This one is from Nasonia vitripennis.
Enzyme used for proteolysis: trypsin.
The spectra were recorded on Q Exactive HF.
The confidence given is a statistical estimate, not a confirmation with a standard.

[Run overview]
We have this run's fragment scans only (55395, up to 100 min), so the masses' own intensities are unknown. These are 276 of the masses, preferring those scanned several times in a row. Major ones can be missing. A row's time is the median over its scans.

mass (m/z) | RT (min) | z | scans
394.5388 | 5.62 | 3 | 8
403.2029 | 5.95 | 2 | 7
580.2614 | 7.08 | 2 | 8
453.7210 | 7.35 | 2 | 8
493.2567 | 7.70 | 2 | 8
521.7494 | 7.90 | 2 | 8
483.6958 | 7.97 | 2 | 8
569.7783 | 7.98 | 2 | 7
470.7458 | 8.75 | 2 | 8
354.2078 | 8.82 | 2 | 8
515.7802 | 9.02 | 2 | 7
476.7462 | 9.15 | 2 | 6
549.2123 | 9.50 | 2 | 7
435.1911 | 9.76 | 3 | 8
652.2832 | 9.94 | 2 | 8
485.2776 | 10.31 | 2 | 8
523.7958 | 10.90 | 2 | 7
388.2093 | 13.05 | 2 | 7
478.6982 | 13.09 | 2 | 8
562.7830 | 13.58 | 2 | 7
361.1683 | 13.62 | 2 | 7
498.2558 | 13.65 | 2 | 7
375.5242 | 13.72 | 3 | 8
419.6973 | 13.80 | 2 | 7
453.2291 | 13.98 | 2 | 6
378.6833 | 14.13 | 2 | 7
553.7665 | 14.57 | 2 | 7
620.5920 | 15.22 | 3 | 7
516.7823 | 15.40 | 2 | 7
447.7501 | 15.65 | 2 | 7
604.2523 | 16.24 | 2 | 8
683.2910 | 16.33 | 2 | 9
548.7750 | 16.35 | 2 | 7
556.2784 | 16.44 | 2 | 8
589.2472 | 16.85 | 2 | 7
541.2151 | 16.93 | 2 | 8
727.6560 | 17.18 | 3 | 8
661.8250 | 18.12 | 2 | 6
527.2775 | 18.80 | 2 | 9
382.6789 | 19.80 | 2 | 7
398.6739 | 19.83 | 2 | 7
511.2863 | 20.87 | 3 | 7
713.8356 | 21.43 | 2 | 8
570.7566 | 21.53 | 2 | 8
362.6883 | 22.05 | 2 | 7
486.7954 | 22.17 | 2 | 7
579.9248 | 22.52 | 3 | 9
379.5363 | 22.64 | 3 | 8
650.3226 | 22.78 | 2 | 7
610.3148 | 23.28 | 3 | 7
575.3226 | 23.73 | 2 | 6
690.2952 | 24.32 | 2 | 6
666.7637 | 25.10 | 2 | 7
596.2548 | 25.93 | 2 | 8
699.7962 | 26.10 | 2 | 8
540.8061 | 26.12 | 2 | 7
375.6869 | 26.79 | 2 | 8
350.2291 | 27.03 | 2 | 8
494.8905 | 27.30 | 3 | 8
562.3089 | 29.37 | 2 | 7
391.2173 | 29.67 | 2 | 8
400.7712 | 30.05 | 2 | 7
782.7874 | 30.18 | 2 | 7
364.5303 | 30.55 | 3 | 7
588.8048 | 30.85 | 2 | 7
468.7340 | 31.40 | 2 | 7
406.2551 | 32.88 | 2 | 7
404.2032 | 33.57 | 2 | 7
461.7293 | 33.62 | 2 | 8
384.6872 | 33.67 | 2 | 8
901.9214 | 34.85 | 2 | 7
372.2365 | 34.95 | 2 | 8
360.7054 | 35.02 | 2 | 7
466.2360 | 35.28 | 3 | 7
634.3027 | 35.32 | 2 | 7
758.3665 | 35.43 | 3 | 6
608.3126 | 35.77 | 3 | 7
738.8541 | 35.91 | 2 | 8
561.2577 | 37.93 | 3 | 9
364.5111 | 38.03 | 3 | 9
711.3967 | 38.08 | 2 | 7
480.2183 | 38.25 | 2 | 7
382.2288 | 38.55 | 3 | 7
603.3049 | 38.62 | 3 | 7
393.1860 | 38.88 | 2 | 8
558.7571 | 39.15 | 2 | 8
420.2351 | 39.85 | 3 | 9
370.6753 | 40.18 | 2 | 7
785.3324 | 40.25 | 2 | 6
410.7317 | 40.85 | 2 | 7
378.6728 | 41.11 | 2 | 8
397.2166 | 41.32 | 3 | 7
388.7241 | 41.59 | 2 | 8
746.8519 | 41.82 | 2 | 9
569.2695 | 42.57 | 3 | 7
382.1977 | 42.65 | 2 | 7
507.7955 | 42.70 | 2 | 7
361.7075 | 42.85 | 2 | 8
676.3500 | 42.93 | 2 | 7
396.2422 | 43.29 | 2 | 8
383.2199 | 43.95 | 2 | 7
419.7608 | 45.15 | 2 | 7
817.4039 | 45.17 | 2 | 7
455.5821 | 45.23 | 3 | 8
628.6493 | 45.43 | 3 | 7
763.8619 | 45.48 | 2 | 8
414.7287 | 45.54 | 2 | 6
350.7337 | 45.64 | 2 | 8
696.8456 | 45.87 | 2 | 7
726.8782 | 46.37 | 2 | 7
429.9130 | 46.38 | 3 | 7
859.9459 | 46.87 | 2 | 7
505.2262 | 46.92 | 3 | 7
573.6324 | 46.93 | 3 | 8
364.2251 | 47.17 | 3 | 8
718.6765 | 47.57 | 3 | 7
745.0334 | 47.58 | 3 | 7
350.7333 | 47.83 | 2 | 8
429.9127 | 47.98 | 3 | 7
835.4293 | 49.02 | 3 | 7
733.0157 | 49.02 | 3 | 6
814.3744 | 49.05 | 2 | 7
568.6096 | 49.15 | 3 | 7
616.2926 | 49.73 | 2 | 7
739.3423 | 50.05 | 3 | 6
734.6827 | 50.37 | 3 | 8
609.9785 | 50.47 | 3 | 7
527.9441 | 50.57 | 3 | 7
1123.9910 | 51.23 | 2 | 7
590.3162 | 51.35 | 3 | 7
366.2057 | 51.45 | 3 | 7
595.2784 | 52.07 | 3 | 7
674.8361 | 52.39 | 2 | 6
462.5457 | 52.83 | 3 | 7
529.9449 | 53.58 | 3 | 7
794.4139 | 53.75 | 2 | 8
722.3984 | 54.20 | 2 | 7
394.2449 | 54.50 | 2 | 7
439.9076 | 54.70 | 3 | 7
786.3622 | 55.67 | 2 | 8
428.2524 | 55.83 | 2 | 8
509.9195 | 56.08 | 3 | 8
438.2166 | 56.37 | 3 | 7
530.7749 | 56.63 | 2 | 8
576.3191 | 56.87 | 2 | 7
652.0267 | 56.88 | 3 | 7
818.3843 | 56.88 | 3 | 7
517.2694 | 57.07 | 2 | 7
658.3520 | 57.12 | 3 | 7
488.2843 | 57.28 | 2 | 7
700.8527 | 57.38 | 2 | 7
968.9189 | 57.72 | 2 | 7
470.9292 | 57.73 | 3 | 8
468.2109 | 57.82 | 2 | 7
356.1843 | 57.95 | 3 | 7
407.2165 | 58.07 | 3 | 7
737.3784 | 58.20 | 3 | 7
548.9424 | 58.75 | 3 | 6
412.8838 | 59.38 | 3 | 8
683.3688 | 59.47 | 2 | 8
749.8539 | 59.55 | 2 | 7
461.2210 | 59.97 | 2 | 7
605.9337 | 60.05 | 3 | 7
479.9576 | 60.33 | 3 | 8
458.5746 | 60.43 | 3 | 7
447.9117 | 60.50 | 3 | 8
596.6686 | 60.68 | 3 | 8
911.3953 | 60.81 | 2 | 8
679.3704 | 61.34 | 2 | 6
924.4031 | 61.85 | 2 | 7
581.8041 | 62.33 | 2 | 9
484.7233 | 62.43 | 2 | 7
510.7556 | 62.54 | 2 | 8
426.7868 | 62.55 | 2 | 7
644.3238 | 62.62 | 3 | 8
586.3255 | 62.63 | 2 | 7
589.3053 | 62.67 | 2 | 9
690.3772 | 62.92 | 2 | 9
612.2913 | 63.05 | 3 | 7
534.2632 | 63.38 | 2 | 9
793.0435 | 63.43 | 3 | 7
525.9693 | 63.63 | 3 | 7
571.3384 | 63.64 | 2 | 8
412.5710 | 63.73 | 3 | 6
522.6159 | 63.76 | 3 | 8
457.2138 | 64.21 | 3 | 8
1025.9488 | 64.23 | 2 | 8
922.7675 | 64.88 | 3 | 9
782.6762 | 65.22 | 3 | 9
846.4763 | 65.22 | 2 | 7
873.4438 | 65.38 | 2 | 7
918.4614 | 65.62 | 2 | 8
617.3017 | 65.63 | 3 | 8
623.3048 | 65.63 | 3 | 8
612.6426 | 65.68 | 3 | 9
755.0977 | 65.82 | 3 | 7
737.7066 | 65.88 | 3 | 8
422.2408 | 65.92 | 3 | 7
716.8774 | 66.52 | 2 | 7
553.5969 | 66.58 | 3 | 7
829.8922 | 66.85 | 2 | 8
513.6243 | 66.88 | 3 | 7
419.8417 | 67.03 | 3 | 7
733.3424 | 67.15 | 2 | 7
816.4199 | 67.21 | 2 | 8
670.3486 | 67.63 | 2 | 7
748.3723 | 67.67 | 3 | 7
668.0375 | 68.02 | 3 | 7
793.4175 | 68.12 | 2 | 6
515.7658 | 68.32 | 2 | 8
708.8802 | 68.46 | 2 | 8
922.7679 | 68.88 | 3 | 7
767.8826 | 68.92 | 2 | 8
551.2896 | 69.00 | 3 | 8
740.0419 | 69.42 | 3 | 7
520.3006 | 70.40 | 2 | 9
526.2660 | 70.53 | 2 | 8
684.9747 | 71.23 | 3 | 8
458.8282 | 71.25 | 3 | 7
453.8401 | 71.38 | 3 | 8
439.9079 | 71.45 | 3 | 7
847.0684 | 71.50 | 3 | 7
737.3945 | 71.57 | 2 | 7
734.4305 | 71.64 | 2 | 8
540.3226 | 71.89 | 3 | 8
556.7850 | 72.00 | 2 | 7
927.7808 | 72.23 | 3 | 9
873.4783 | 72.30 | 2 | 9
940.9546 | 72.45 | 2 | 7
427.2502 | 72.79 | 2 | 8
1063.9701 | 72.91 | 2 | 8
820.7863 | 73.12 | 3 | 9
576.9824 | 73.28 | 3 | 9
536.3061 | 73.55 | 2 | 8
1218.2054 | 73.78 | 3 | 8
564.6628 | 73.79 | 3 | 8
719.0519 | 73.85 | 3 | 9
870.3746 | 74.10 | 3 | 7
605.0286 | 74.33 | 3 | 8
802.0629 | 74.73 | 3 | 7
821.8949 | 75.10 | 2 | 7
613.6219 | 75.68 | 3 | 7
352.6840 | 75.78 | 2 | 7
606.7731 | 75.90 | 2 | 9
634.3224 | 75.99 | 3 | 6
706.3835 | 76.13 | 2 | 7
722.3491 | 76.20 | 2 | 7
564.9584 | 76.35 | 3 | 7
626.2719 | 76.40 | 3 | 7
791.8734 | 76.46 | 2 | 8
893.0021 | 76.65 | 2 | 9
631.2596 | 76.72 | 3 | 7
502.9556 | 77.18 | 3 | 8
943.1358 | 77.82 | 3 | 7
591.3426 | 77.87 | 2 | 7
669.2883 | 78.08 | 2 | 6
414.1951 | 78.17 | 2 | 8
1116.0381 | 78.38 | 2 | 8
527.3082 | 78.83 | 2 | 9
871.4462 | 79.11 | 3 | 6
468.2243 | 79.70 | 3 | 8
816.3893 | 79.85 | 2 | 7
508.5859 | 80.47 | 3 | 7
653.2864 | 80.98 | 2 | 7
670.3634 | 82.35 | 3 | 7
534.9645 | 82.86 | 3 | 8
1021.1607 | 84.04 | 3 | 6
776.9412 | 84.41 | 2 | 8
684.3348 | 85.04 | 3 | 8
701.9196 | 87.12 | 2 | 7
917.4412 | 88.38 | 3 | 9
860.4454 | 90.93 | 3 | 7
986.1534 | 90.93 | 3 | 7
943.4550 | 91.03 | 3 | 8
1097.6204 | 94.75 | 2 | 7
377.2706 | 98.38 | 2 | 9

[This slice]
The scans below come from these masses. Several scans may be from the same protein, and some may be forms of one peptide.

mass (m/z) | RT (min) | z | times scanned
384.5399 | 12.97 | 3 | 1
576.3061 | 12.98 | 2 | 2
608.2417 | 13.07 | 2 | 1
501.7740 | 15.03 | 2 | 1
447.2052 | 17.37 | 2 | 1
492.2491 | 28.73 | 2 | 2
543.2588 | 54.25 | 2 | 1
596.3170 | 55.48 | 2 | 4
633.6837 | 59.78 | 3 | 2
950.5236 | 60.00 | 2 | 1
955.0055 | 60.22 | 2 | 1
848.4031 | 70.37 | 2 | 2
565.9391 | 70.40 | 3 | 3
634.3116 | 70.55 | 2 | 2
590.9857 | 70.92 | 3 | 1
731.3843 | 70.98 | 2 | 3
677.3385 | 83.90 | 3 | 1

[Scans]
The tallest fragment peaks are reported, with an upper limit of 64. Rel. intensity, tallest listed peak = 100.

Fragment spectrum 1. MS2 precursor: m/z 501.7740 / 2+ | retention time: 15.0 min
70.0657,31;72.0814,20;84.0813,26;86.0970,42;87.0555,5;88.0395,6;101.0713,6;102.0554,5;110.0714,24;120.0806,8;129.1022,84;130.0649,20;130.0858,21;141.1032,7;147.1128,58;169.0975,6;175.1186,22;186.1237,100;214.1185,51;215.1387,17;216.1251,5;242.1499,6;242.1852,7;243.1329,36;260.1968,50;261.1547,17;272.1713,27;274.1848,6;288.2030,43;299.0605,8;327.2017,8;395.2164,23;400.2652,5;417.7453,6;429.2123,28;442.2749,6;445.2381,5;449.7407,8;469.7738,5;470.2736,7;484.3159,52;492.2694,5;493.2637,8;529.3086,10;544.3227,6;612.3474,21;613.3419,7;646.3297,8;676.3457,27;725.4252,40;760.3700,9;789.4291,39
Identified fragments:
186.1237 → a(2)
214.1185 → b(2)
86.0970 → imm L/I
725.4252 → y(6)-64
789.4291 → y(6)
70.0657 → imm P
272.1713 → y(2)
676.3457 → y(5)
84.0813 → imm K-17
395.2164 → y(6)^2+
175.1186 → y(1)
612.3474 → y(5)-64
72.0814 → imm V
529.3086 → y(4)
327.2017 → b(3)
493.2637 → precursor-17^2+
87.0555 → a(1)
400.2652 → y(3)
469.7738 → precursor-64^2+
102.0554 → imm E
Top hit: NVLM(ox)EKPR
Posterior probability: 0.99

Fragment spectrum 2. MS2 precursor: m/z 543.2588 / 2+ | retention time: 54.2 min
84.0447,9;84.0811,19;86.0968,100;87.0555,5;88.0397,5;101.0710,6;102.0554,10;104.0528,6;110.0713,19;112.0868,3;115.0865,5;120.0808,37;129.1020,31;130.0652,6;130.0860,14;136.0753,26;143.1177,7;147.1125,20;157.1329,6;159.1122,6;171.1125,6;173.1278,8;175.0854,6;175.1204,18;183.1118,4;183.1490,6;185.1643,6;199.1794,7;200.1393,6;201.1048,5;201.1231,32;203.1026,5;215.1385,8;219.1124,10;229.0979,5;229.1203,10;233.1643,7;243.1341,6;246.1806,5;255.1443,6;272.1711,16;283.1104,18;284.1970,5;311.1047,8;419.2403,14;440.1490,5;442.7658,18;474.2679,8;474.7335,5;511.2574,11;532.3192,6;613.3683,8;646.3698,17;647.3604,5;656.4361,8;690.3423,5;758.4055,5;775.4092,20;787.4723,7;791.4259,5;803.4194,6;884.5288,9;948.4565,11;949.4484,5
Identified fragments:
86.0968 → imm L/I
120.0808 → imm F
136.0753 → imm Y
775.4092 → y(6)
175.1204 → y(1)
283.1104 → a(2)
646.3698 → y(5)
272.1711 → y(2)
419.2403 → y(3)
511.2574 → precursor-64^2+
102.0554 → imm E
84.0447 → imm E-18
311.1047 → b(2)
532.3192 → y(4)
255.1443 → y(2)-17
104.0528 → imm M
87.0555 → imm N
440.1490 → b(3)
112.0868 → imm R-17
Top hit: M(ox)YENLFPR
Posterior probability: 0.99

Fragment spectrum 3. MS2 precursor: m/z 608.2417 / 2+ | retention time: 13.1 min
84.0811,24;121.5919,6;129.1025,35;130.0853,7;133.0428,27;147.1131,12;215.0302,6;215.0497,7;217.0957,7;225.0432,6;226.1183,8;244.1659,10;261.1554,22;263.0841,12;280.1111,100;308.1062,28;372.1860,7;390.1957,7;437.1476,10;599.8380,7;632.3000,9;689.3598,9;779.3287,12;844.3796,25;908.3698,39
Identified fragments:
280.1111 → a(2)
908.3698 → y(7)
129.1025 → y(1)-18
308.1062 → b(2)
133.0428 → a(1)
844.3796 → y(7)-64
84.0811 → imm K-17
261.1554 → y(2)
779.3287 → y(6)
147.1131 → y(1)
437.1476 → b(3)
632.3000 → y(5)
372.1860 → y(3)-18
390.1957 → y(3)
130.0853 → y(1)-17
Top hit: C(cam)FEM(ox)NQENK
Posterior probability: 0.99

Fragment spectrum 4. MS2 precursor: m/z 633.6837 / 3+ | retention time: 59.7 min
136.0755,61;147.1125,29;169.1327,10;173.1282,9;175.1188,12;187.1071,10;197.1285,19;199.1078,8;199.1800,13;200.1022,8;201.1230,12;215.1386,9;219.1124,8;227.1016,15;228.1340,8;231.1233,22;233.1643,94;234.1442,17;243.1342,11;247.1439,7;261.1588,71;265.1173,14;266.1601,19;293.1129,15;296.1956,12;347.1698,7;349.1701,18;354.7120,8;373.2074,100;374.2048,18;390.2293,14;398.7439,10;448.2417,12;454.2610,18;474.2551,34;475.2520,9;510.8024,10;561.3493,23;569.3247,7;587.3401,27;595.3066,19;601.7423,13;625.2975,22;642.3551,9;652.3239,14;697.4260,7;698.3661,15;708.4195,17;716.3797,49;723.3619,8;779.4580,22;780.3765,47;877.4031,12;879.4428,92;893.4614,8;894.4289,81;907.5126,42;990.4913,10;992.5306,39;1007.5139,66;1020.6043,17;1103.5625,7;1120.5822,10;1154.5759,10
Identified fragments:
373.2074 → y(3)
879.4428 → y(7)
136.0755 → imm Y
716.3797 → y(6)
907.5126 → b(8)
992.5306 → y(8)
474.2551 → y(4)
147.1125 → y(1)
587.3401 → y(5)
561.3493 → b(5)
779.4580 → b(7)
266.1601 → b(2)
197.1285 → int PV
454.2610 → b(8)^2+
708.4195 → b(6)
1020.6043 → b(9)
227.1016 → int PE
293.1129 → int YE
698.3661 → y(6)-18
265.1173 → int YE-28
390.2293 → b(7)^2+
296.1956 → int PVV
243.1342 → int EL
510.8024 → b(9)^2+
187.1071 → y(3)^2+
1120.5822 → y(9)
169.1327 → int PV-28
215.1386 → int LT
642.3551 → int PVVFAQ
219.1124 → int FA
354.7120 → b(6)^2+
200.1022 → int AQ
199.1078 → int TP
1103.5625 → y(9)-17
347.1698 → int FAQ
569.3247 → y(5)-18
247.1439 → int VF
Top hit: KHPVVFAQLYELTPEK
Posterior probability: 0.99

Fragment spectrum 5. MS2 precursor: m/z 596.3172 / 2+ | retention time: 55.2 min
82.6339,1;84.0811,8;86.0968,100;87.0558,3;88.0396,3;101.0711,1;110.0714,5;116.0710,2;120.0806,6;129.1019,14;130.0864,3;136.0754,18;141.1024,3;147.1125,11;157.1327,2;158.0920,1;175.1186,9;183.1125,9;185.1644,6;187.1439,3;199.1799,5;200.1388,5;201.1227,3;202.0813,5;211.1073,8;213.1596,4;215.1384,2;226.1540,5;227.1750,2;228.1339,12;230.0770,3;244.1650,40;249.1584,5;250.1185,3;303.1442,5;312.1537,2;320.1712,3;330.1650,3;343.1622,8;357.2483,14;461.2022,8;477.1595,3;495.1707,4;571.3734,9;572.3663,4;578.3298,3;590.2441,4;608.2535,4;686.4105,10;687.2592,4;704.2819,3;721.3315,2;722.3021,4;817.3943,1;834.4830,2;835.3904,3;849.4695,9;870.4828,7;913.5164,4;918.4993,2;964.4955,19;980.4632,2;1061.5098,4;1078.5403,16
Identified fragments:
86.0968 → imm L/I
244.1650 → y(2)
964.4955 → y(8)
136.0754 → imm Y
1078.5403 → y(9)
129.1019 → y(1)-18
357.2483 → y(3)
228.1339 → b(2)
147.1125 → y(1)
686.4105 → y(6)
571.3734 → y(5)
849.4695 → y(7)
343.1622 → b(3)
84.0811 → imm K-17
211.1073 → b(2)-17
202.0813 → int ND-28
226.1540 → y(2)-18
199.1799 → int IL-28
200.1388 → a(2)
1061.5098 → y(9)-17
495.1707 → int DYDT
722.3021 → b(6)
87.0558 → imm N
187.1439 → int TI-28
330.1650 → int DTI
130.0864 → y(1)-17
230.0770 → int ND
704.2819 → b(6)-18
88.0396 → imm D
835.3904 → b(7)
312.1537 → int DTI-18
215.1384 → int TI
227.1750 → int IL
Top hit: INDYDTILPK
Posterior probability: 0.99

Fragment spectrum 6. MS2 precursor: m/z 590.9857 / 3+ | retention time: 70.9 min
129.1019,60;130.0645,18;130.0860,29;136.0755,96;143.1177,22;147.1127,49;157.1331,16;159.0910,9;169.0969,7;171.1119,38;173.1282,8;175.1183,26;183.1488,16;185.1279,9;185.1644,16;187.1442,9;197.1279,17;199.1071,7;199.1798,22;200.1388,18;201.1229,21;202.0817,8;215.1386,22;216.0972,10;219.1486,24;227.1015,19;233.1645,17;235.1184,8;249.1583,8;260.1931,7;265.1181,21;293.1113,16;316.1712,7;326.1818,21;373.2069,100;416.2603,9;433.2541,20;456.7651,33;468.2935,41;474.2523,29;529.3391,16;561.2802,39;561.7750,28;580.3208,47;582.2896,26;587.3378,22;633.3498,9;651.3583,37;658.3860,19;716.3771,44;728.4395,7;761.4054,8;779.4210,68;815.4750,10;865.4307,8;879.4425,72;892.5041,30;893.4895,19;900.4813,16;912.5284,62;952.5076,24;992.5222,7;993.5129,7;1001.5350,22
Relative to scan 4, this peptide measures about 128.09 Da lighter. Shared peaks include scan 4's y(1), y(3), y(4), y(5), y(6), y(7) and y(8). Moved by the same mass, divided by the ion's charge: scan 4's b(5) to 433.2541 (b(4) here), b(6) to 580.3208 (b(5) here), b(7) to 651.3583 (b(6) here), b(7)^2+ to 326.1818 (b(6)^2+ here), b(8) to 779.4210 (b(7) here).
Identified fragments:
373.2069 → y(3)
136.0755 → imm Y
879.4425 → y(7)
779.4210 → b(7)
129.1019 → y(1)-18
147.1127 → y(1)
580.3208 → b(5)
716.3771 → y(6)
171.1119 → int TP-28
651.3583 → b(6)
892.5041 → b(8)
130.0860 → y(1)-17
474.2523 → y(4)
587.3378 → y(5)
215.1386 → int LT
265.1181 → int YE-28
326.1818 → b(6)^2+
433.2541 → b(4)
227.1015 → int PE
197.1279 → int PV
293.1113 → int YE
187.1442 → int LT-28
633.3498 → b(6)-18
235.1184 → b(2)
761.4054 → b(7)-18
992.5222 → y(8)
199.1071 → int TP
316.1712 → b(3)-18
Top hit: HPVVFAQLYELTPEK
Posterior probability: 0.99

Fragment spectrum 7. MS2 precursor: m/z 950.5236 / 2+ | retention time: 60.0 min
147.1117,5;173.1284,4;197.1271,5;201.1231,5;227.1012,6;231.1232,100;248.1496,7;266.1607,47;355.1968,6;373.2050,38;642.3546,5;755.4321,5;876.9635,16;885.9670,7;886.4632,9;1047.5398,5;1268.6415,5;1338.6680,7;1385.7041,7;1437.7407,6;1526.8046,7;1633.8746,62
Identified fragments:
1633.8746 → y(14)
266.1607 → b(2)
373.2050 → y(3)
876.9635 → b(15)^2+
886.4632 → y(15)^2+ iso1
1338.6680 → y(11)
248.1496 → b(2)-18
885.9670 → y(15)^2+
1437.7407 → y(12)
355.1968 → y(3)-18
227.1012 → int PE
642.3546 → int PVVFAQ
197.1271 → int PV
147.1117 → y(1)
Top hit: KHPVVFAQLYELTPEK at M+1
Posterior probability: 0.90

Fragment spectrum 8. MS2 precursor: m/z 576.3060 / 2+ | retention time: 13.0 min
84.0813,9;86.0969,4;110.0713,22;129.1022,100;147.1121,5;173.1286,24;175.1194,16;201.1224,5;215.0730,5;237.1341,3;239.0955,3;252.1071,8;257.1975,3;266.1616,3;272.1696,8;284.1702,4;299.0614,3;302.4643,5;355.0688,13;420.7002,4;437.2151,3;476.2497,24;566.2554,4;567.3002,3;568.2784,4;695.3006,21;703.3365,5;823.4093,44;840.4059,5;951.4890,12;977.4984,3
Identified fragments:
476.2497 → y(7)^2+
173.1286 → a(2)
695.3006 → y(5)
175.1194 → y(1)
951.4890 → y(7)
84.0813 → imm K-17
201.1224 → b(2)
566.2554 → y(4)
86.0969 → imm L/I
257.1975 → int KK
437.2151 → y(3)
977.4984 → b(8)
567.3002 → precursor-18^2+
Top hit: SLKKEEFDR
Posterior probability: 0.99

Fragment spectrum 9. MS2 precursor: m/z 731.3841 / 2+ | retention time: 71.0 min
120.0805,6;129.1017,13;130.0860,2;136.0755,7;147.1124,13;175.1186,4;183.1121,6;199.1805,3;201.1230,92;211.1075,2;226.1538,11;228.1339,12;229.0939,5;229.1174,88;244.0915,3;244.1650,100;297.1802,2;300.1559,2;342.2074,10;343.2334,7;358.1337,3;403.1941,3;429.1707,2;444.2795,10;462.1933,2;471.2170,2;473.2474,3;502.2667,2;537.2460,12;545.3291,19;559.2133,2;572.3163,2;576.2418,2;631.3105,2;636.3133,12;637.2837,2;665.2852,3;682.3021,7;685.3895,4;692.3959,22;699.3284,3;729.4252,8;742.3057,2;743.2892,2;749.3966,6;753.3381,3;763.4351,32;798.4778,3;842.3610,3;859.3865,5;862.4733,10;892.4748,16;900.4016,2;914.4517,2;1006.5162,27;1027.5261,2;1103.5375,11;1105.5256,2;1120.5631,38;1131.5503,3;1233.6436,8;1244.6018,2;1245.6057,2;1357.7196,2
Identified fragments:
244.1650 → y(2)
201.1230 → a(2)
229.1174 → b(2)
1120.5631 → y(10)
763.4351 → y(7)
1006.5162 → y(9)
692.3959 → y(6)
545.3291 → y(5)
892.4748 → y(8)
129.1017 → y(1)-18
147.1124 → y(1)
228.1339 → int LN
226.1538 → y(2)-18
1103.5375 → y(10)-17
444.2795 → y(4)
1233.6436 → y(11)
682.3021 → b(6)-17
343.2334 → y(3)
120.0805 → imm F
229.0939 → int NN
753.3381 → b(7)-17
358.1337 → int NNE
244.0915 → int NE
699.3284 → b(6)
211.1075 → b(2)-18
130.0860 → y(1)-17
429.1707 → int NNEA
471.2170 → int LNNE
900.4016 → b(8)-17
Top hit: DLLNNEAFTTVPK
Posterior probability: 0.99
Another precursor seems to contribute: SDIGEVLLVGGM(ox)TR, 2+, precursor 731.89. Ions: y(1) 175.1186, y(5) 537.2460, y(6) 636.3133, y(7) 749.3966, y(8) 862.4733

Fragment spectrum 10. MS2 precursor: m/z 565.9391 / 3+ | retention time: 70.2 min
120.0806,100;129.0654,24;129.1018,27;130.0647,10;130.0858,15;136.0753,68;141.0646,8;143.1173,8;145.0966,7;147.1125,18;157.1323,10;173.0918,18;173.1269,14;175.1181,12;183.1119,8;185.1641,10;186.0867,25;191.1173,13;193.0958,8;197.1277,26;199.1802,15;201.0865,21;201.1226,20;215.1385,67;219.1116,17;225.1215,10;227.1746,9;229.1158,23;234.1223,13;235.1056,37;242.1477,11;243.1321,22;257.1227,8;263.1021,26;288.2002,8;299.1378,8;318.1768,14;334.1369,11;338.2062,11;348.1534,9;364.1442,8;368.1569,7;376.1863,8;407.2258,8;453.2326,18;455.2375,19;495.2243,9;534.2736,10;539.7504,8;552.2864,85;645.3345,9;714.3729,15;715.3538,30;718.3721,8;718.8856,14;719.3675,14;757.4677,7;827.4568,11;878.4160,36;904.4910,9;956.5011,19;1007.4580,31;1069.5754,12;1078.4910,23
Identified fragments:
120.0806 → imm F
552.2864 → y(5)
136.0753 → imm Y
215.1385 → a(2)
235.1056 → int DF-28
878.4160 → y(7)
1007.4580 → y(8)
715.3538 → y(6)
129.1018 → y(1)-18
263.1021 → int DF
229.1158 → int LD
1078.4910 → y(9)
243.1321 → b(2)
201.0865 → int AE
201.1226 → int LD-28
455.2375 → y(4)
173.0918 → int AE-28
147.1125 → y(1)
453.2326 → b(4)-18
219.1116 → int FA
130.0858 → y(1)-17
199.1802 → int LL-28
318.1768 → y(3)
191.1173 → int FA-28
334.1369 → int DFA
338.2062 → b(3)-18
225.1215 → b(2)-18
495.2243 → y(8)-18^2+
227.1746 → int LL
348.1534 → int FAE
376.1863 → int LDF
539.7504 → y(9)^2+
Top hit: ELLDFAEYYPHGNK
Posterior probability: 0.99
Another precursor seems to contribute: GAGAFGYLEITHDITK, 3+, precursor 564.96. Ions: b(2) 129.0654, b(3) 186.0867, b(4) 257.1227, y(6) 714.3729, y(7) 827.4568, y(8) 956.5011

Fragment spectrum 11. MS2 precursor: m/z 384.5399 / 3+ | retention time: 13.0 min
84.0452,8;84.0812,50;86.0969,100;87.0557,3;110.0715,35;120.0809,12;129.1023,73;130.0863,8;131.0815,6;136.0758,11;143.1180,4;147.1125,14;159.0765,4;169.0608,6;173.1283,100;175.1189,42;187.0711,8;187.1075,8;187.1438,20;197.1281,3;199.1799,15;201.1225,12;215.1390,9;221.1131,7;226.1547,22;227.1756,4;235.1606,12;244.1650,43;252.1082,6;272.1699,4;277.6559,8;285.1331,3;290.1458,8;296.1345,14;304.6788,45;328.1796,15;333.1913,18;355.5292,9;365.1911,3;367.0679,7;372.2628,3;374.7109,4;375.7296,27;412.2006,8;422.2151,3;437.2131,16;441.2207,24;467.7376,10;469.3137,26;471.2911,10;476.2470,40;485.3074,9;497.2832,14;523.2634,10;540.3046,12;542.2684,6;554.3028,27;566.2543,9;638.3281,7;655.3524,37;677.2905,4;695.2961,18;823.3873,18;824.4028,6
Same neutral mass as scan 8, in a different charge state and at about the same time. Shared peaks include scan 8's b(2), y(1), y(3), y(4), y(5) and y(7)^2+.
Identified fragments:
86.0969 → imm L/I
173.1283 → a(2)
84.0812 → imm K-17
175.1189 → y(1)
476.2470 → y(7)^2+
695.2961 → y(5)
823.3873 → y(6)
437.2131 → y(3)
201.1225 → b(2)
120.0809 → imm F
467.7376 → y(7)-17^2+
566.2543 → y(4)
355.5292 → y(8)^3+
290.1458 → y(2)
412.2006 → y(6)^2+
84.0452 → imm E-18
677.2905 → y(5)-18
Top hit: SLKKEEFDR
Posterior probability: 0.99

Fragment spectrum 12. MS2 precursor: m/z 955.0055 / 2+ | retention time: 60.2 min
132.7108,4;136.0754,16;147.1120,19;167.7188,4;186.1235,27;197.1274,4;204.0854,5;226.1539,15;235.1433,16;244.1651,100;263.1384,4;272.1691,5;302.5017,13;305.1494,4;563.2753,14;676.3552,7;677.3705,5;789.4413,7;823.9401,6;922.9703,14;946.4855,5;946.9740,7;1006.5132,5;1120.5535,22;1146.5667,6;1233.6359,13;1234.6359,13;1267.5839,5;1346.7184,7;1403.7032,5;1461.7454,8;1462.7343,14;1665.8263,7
Compared with scan 9, this peptide measures about 447.24 Da heavier. The peaks in common include scan 9's y(1), y(2), y(9), y(10) and y(11). Moved by the same mass: scan 9's b(2) to 676.3552 (b(6) here), b(6) to 1146.5667 (b(10) here).
Identified fragments:
244.1651 → y(2)
186.1235 → int GK
1120.5535 → y(10)
147.1120 → y(1)
235.1433 → a(2)
136.0754 → imm Y
226.1539 → y(2)-18
563.2753 → b(5)
1234.6359 → y(11) iso1
1233.6359 → y(11)
1461.7454 → y(13)
789.4413 → b(7)
676.3552 → b(6)
1665.8263 → b(15)
1346.7184 → y(12)
1146.5667 → b(10)
823.9401 → y(15)^2+
946.4855 → precursor-17^2+
1006.5132 → y(9)
263.1384 → b(2)
197.1274 → int VP
Top hit: VYGKDLLNNEAFTTVPK
Posterior probability: 0.99

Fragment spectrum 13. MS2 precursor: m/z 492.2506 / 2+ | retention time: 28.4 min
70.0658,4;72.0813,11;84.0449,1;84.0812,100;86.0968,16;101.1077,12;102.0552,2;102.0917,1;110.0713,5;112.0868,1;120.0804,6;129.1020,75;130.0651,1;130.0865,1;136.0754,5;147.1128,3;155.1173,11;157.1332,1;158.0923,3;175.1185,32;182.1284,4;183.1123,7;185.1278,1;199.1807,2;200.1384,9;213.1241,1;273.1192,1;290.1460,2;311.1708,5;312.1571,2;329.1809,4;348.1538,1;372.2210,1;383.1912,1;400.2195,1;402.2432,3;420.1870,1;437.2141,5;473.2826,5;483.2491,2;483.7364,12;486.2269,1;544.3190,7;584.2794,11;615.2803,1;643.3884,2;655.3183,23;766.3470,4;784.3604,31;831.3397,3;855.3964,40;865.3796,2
Identified fragments:
84.0812 → imm K-17
855.3964 → y(7)
175.1185 → y(1)
784.3604 → y(6)
655.3183 → y(5)
483.7364 → precursor-17^2+
101.1077 → a(1)
584.2794 → y(4)
200.1384 → b(2)
183.1123 → b(2)-17
120.0804 → imm F
437.2141 → y(3)
311.1708 → b(3)-18
182.1284 → b(2)-18
329.1809 → b(3)
766.3470 → y(6)-18
158.0923 → y(1)-17
312.1571 → b(3)-17
290.1460 → y(2)
483.2491 → precursor-18^2+
102.0552 → imm E
273.1192 → y(2)-17
420.1870 → y(3)-17
84.0449 → imm E-18
400.2195 → b(4)
383.1912 → b(4)-17
112.0868 → imm R-17
348.1538 → int EAF
372.2210 → a(4)
Top hit: KAEAFFDR
Posterior probability: 0.99
Another precursor seems to contribute: REEAESEVAALNR, 3+, precursor 491.92. Ions: y(3) 402.2432, y(4) 473.2826, b(4) 486.2269, y(5) 544.3190, y(6) 643.3884

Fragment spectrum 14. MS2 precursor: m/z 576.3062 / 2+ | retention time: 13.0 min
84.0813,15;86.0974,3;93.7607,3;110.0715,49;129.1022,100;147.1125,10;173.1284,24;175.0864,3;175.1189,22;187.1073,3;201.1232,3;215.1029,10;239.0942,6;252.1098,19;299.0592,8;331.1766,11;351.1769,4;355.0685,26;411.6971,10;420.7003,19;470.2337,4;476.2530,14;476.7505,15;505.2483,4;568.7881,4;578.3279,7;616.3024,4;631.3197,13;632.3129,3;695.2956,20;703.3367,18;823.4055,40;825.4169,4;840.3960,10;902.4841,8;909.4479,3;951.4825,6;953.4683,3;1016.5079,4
Same neutral mass as scan 11, in a different charge state and at about the same time. Recurring here: that scan's b(2), y(1), y(5), y(6) and y(7)^2+.
Identified fragments:
823.4055 → y(6)
173.1284 → a(2)
175.1189 → y(1)
695.2956 → y(5)
84.0813 → imm K-17
476.7505 → y(7)^2+ iso1
476.2530 → y(7)^2+
951.4825 → y(7)
201.1232 → b(2)
86.0974 → imm L/I
Top hit: SLKKEEFDR
Posterior probability: 0.95

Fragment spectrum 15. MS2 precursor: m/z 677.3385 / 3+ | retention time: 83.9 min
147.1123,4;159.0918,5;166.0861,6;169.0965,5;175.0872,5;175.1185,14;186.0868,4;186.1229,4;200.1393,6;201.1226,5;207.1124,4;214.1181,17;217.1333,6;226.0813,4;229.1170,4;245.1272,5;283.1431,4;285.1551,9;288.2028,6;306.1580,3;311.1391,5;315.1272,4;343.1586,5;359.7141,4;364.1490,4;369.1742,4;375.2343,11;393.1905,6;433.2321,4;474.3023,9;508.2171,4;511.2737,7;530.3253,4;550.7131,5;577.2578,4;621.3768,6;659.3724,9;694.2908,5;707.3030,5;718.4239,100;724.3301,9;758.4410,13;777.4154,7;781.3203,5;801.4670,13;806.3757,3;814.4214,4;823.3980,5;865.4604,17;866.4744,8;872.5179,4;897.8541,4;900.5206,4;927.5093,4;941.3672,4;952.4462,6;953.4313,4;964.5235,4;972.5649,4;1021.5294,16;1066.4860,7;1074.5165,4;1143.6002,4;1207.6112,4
Identified fragments:
718.4239 → y(6)
214.1181 → b(2)
865.4604 → y(7)
175.1185 → y(1)
375.2343 → y(3)
724.3301 → b(6)
474.3023 → y(4)
285.1551 → b(3)
1066.4860 → b(9)
288.2028 → y(2)
621.3768 → y(5)
952.4462 → b(8)
217.1333 → int PF-28
245.1272 → int PF
707.3030 → b(6)-17
823.3980 → b(7)
311.1391 → int YF
343.1586 → int VEN
201.1226 → int SL
964.5235 → y(8)
229.1170 → int VE
186.1229 → a(2)
577.2578 → b(5)
359.7141 → y(6)^2+
283.1431 → int YF-28
315.1272 → int NAE
186.0868 → int NA
364.1490 → int AEY
1207.6112 → y(10)
433.2321 → y(7)^2+
806.3757 → b(7)-17
Top hit: VNAEYFVENVM(ox)PFVSLR
Posterior probability: 0.99

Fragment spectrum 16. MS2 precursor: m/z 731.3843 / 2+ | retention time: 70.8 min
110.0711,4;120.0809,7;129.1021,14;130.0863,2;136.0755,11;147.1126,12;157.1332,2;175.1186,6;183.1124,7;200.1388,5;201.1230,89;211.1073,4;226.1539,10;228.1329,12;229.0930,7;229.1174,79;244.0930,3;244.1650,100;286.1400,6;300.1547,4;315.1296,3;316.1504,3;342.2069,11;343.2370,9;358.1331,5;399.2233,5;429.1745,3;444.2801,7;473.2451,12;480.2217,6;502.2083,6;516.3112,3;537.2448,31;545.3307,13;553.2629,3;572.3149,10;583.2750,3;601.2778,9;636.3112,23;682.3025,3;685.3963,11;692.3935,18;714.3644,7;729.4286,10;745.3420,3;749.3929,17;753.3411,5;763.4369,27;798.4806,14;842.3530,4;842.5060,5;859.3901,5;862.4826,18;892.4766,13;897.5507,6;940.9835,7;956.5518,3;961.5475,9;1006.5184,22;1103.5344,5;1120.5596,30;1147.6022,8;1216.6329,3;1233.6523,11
Same precursor as scan 9 and at about the same time. The peaks in common include scan 9's y(4), y(5), y(6), y(7), y(8), y(9), y(10) and y(11).
Identified fragments:
244.1650 → y(2)
201.1230 → a(2)
229.1174 → b(2)
1120.5596 → y(10)
763.4369 → y(7)
1006.5184 → y(9)
692.3935 → y(6)
129.1021 → y(1)-18
892.4766 → y(8)
545.3307 → y(5)
228.1329 → int LN
147.1126 → y(1)
342.2069 → b(3)
1233.6523 → y(11)
226.1539 → y(2)-18
343.2370 → y(3)
120.0809 → imm F
444.2801 → y(4)
229.0930 → int NN
200.1388 → int LN-28
1103.5344 → y(10)-17
358.1331 → int NNE
753.3411 → b(7)-17
399.2233 → int TTVP
211.1073 → b(2)-18
682.3025 → b(6)-17
244.0930 → int NE
553.2629 → b(5)-17
429.1745 → int NNEA
315.1296 → int NEA
1216.6329 → y(11)-17
130.0863 → y(1)-17
Top hit: DLLNNEAFTTVPK
Posterior probability: 0.99
Another precursor seems to contribute: SDIGEVLLVGGM(ox)TR, 2+, precursor 731.89. Ions: y(1) 175.1186, b(3) 316.1504, y(4) 480.2217, y(5) 537.2448, b(6) 601.2778, y(6) 636.3112, b(7) 714.3644, y(7) 749.3929, y(8) 862.4826, y(9) 961.5475

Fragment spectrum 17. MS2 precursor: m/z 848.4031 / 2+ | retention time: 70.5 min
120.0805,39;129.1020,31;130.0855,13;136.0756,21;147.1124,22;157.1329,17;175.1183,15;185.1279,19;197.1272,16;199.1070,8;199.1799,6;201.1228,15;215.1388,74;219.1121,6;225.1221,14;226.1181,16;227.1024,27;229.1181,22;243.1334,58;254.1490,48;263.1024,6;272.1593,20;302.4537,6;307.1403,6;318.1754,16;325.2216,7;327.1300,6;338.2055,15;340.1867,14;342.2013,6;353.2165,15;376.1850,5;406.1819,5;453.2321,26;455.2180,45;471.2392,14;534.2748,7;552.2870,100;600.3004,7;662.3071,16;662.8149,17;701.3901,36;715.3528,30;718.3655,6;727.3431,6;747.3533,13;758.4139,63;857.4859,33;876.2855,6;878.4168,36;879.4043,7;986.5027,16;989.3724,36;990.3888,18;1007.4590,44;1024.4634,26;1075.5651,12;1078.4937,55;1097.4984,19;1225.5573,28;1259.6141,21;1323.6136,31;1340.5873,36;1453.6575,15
The same neutral mass as scan 10, at another charge and at about the same time. The peaks in common include that scan's b(2), y(1), y(3), y(5), y(6), y(7), y(8) and y(9).
Identified fragments:
552.2870 → y(5)
215.1388 → a(2)
243.1334 → b(2)
1078.4937 → y(9)
1007.4590 → y(8)
120.0805 → imm F
1340.5873 → y(11)
878.4168 → y(7)
129.1020 → y(1)-18
715.3528 → y(6)
1225.5573 → y(10)
453.2321 → b(4)-18
229.1181 → int LD
147.1124 → y(1)
136.0756 → imm Y
318.1754 → y(3)
1453.6575 → y(12)
338.2055 → b(3)-18
201.1228 → int LD-28
225.1221 → b(2)-18
471.2392 → b(4)
130.0855 → y(1)-17
600.3004 → b(5)-18
727.3431 → y(12)^2+
219.1121 → int FA
342.2013 → int LLD
263.1024 → int DF
376.1850 → int LDF
406.1819 → int PHGN
Top hit: ELLDFAEYYPHGNK
Posterior probability: 0.99

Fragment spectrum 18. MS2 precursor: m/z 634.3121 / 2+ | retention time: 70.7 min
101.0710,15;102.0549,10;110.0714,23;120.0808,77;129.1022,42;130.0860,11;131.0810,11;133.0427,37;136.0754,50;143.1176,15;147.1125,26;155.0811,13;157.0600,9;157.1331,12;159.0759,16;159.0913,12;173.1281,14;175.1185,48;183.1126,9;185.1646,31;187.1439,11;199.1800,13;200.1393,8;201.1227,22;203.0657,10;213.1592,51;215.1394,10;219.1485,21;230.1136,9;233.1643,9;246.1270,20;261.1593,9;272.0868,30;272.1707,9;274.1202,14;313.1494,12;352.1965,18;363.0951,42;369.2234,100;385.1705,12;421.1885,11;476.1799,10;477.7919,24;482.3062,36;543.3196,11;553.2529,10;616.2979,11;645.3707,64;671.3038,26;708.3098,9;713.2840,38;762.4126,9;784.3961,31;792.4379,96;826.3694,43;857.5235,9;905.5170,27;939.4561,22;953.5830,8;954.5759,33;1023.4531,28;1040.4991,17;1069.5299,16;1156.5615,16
Identified fragments:
369.2234 → y(3)
792.4379 → y(6)
120.0808 → imm F
645.3707 → y(5)
136.0754 → imm Y
175.1185 → y(1)
363.0951 → b(3)
133.0427 → imm C(cam)
482.3062 → y(4)
905.5170 → y(7)
352.1965 → y(3)-17
421.1885 → int C(cam)LF
203.0657 → b(2)
476.1799 → b(4)
272.1707 → y(2)
Top hit: SDC(cam)LFYLPPR
Posterior probability: 0.99

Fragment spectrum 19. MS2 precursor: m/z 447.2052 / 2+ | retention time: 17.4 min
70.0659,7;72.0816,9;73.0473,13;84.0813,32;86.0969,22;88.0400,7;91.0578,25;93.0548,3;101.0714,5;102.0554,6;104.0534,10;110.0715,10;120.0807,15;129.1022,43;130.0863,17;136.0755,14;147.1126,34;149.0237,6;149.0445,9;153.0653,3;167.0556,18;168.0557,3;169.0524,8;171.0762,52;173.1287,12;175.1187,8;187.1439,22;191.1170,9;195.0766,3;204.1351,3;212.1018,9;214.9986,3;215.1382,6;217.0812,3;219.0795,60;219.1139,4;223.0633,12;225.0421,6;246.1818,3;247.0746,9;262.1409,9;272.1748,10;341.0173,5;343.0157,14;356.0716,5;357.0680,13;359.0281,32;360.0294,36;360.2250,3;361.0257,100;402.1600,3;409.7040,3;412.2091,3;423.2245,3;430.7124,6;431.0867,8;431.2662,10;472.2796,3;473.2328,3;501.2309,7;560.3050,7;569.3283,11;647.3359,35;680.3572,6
Identified fragments:
219.0795 → a(2)
129.1022 → y(1)-18
647.3359 → y(6)
147.1126 → y(1)
84.0813 → imm K-17
130.0863 → y(1)-17
431.2662 → y(4)
104.0534 → imm M
247.0746 → b(2)
72.0816 → imm V
88.0400 → a(1)
560.3050 → y(5)
102.0554 → imm E
246.1818 → y(2)
360.2250 → y(3)
402.1600 → int SEAN
Top hit: DMSEANVK
Posterior probability: 0.99

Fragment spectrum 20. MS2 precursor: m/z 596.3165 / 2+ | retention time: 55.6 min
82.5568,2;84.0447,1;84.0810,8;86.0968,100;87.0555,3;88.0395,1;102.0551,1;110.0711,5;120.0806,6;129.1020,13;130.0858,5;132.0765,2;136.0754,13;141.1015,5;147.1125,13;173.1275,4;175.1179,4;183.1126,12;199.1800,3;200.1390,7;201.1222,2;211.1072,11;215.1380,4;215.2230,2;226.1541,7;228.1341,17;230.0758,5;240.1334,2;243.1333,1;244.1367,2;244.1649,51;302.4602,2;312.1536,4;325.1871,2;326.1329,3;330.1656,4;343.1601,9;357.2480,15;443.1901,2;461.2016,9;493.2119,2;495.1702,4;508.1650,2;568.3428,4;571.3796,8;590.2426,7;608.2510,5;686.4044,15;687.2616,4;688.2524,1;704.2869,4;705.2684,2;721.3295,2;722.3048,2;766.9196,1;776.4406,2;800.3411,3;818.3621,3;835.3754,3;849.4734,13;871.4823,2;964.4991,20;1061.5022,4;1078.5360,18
The same precursor as scan 5 and at about the same time. Shared peaks include scan 5's y(1), y(2), y(3), y(5), y(6), y(7), y(8) and y(9).
Identified fragments:
86.0968 → imm L/I
244.1649 → y(2)
964.4991 → y(8)
1078.5360 → y(9)
228.1341 → b(2)
686.4044 → y(6)
357.2480 → y(3)
129.1020 → y(1)-18
136.0754 → imm Y
147.1125 → y(1)
849.4734 → y(7)
211.1072 → b(2)-17
343.1601 → b(3)
571.3796 → y(5)
84.0810 → imm K-17
226.1541 → y(2)-18
200.1390 → a(2)
230.0758 → int ND
130.0858 → y(1)-17
495.1702 → int DYDT
704.2869 → b(6)-18
215.1380 → int TI
1061.5022 → y(9)-17
330.1656 → int DTI
312.1536 → int DTI-18
835.3754 → b(7)
326.1329 → b(3)-17
87.0555 → imm N
818.3621 → b(7)-17
705.2684 → b(6)-17
722.3048 → b(6)
508.1650 → int NDYD
88.0395 → imm D
Top hit: INDYDTILPK
Posterior probability: 0.99

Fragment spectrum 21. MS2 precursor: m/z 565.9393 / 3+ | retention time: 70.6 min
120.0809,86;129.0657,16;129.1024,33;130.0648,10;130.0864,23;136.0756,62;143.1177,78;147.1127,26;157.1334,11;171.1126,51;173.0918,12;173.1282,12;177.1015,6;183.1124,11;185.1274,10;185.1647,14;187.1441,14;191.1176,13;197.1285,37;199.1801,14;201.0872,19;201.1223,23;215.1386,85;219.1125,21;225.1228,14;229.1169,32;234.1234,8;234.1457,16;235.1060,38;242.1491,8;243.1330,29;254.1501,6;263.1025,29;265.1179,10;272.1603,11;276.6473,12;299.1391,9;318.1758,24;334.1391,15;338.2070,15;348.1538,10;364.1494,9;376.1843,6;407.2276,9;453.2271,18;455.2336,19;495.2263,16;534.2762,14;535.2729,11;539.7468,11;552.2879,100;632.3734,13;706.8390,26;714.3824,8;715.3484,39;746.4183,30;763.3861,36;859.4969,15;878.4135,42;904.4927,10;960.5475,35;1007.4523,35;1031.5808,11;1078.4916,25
The same precursor as scan 10 and at about the same time. Recurring here: scan 10's y(3), y(4), y(5), y(6), y(7), y(8), y(9) and y(9)^2+.
Identified fragments:
552.2879 → y(5)
120.0809 → imm F
215.1386 → a(2)
136.0756 → imm Y
878.4135 → y(7)
715.3484 → y(6)
235.1060 → int DF-28
1007.4523 → y(8)
129.1024 → y(1)-18
229.1169 → int LD
243.1330 → b(2)
263.1025 → int DF
147.1127 → y(1)
1078.4916 → y(9)
318.1758 → y(3)
201.1223 → int LD-28
130.0864 → y(1)-17
219.1125 → int FA
201.0872 → int AE
455.2336 → y(4)
453.2271 → b(4)-18
495.2263 → y(8)-18^2+
338.2070 → b(3)-18
334.1391 → int DFA
225.1228 → b(2)-18
191.1176 → int FA-28
276.6473 → y(5)^2+
173.0918 → int AE-28
539.7468 → y(9)^2+
348.1538 → int FAE
364.1494 → int AEY
376.1843 → int LDF
Top hit: ELLDFAEYYPHGNK
Posterior probability: 0.99

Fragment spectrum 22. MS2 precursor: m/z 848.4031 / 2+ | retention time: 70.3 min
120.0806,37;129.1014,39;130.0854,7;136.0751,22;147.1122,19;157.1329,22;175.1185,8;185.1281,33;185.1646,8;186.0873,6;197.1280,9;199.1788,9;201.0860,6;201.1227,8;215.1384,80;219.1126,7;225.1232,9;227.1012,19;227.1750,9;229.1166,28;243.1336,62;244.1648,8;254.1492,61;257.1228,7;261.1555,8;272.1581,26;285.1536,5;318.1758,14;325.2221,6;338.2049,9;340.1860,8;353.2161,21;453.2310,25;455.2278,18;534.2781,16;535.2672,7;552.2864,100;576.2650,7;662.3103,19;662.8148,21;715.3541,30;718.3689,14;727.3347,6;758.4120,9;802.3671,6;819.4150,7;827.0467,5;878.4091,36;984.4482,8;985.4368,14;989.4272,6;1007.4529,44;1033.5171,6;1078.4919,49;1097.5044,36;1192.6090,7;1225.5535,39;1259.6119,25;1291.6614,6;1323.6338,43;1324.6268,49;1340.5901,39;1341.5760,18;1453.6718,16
Same precursor as scan 17 and at about the same time. The peaks in common include scan 17's y(6), y(7), y(8), y(9), y(10), y(11), y(12) and y(12)^2+.
Identified fragments:
552.2864 → y(5)
215.1384 → a(2)
243.1336 → b(2)
1078.4919 → y(9)
1007.4529 → y(8)
1225.5535 → y(10)
129.1014 → y(1)-18
1340.5901 → y(11)
120.0806 → imm F
878.4091 → y(7)
715.3541 → y(6)
229.1166 → int LD
453.2310 → b(4)-18
136.0751 → imm Y
147.1122 → y(1)
455.2278 → y(4)
1453.6718 → y(12)
318.1758 → y(3)
199.1788 → int LL-28
225.1232 → b(2)-18
227.1750 → int LL
338.2049 → b(3)-18
201.1227 → int LD-28
261.1555 → y(2)
130.0854 → y(1)-17
535.2672 → y(5)-17
219.1126 → int FA
201.0860 → int AE
727.3347 → y(12)^2+
Top hit: ELLDFAEYYPHGNK
Posterior probability: 0.99

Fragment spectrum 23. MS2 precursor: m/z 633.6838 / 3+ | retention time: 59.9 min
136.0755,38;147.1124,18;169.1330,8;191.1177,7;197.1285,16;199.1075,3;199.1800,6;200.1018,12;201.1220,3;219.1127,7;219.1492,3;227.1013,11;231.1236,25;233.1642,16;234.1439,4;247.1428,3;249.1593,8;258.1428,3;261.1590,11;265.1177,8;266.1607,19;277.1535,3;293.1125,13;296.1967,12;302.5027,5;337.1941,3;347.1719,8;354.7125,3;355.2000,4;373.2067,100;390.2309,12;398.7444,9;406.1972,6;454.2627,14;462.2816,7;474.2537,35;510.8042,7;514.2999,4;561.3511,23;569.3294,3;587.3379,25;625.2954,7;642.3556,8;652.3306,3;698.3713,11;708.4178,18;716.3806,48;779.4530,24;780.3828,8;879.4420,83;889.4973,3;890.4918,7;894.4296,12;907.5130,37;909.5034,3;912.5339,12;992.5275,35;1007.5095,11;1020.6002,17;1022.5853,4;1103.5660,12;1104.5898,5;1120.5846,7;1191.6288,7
Same precursor as scan 4 and at about the same time. Recurring here: that scan's y(1), y(3), y(4), y(5), y(6), y(7), y(8) and y(9).
Identified fragments:
373.2067 → y(3)
879.4420 → y(7)
716.3806 → y(6)
136.0755 → imm Y
907.5130 → b(8)
992.5275 → y(8)
474.2537 → y(4)
587.3379 → y(5)
779.4530 → b(7)
561.3511 → b(5)
266.1607 → b(2)
708.4178 → b(6)
147.1124 → y(1)
1020.6002 → b(9)
197.1285 → int PV
454.2627 → b(8)^2+
293.1125 → int YE
390.2309 → b(7)^2+
200.1018 → int AQ
296.1967 → int PVV
1103.5660 → y(9)-17
227.1013 → int PE
698.3713 → y(6)-18
169.1330 → int PV-28
347.1719 → int FAQ
265.1177 → int YE-28
642.3556 → int PVVFAQ
249.1593 → int LY-28
191.1177 → int FA-28
462.2816 → b(4)
219.1127 → int FA
890.4918 → b(8)-17
1120.5846 → y(9)
510.8042 → b(9)^2+
1191.6288 → y(10)
406.1972 → int LYE
355.2000 → y(3)-18
514.2999 → int PVVFA
889.4973 → b(8)-18
277.1535 → int LY
219.1492 → int VF-28
569.3294 → y(5)-18
258.1428 → y(2)-18
199.1075 → int TP
354.7125 → b(6)^2+
247.1428 → int VF
Top hit: KHPVVFAQLYELTPEK
Posterior probability: 0.99

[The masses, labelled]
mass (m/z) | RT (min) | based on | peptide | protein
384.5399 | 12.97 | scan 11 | SLKKEEFDR | Uncharacterized protein (A0A7M7TCT7)
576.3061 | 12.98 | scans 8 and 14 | SLKKEEFDR | Uncharacterized protein (A0A7M7TCT7)
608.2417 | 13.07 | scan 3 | C(cam)FEM(ox)NQENK | Uncharacterized protein (A0A7M7TCT7)
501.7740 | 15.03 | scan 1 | NVLM(ox)EKPR | Uncharacterized protein (A0A7M7TCT7)
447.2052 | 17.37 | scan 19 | DMSEANVK | Uncharacterized protein (A0A7M7TCT7)
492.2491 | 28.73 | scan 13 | KAEAFFDR | Uncharacterized protein (A0A7M7TCT7)
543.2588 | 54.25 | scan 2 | M(ox)YENLFPR | Uncharacterized protein (A0A7M7TCT7)
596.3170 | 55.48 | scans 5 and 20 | INDYDTILPK | Uncharacterized protein (A0A7M7TCT7)
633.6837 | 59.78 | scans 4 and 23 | KHPVVFAQLYELTPEK | Uncharacterized protein (A0A7M7TCT7)
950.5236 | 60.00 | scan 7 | KHPVVFAQLYELTPEK at M+1 | Uncharacterized protein (A0A7M7TCT7)
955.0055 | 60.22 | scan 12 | VYGKDLLNNEAFTTVPK | Uncharacterized protein (A0A7M7TCT7)
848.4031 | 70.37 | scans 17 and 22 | ELLDFAEYYPHGNK | Uncharacterized protein (A0A7M7TCT7)
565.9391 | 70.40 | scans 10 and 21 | ELLDFAEYYPHGNK | Uncharacterized protein (A0A7M7TCT7)
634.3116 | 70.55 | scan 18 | SDC(cam)LFYLPPR | Uncharacterized protein (A0A7M7TCT7)
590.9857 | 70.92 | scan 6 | HPVVFAQLYELTPEK | Uncharacterized protein (A0A7M7TCT7)
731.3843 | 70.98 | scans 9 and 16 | DLLNNEAFTTVPK | Uncharacterized protein (A0A7M7TCT7)
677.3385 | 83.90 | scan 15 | VNAEYFVENVM(ox)PFVSLR | Uncharacterized protein (A0A7M7TCT7)

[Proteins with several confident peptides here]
- Scans 1, 2, 3, 4, 5, 6, 7, 8, 9, 10, 11, 12, 13, 14, 15, 16, 17, 18, 19, 20, 21, 22 and 23: 14 peptides of Uncharacterized protein (A0A7M7TCT7). These scans cover residues 141-157, 176-183, 257-266, 270-285, 303-310, 324-362, 373-389 and 406-424 of its 1246 residues.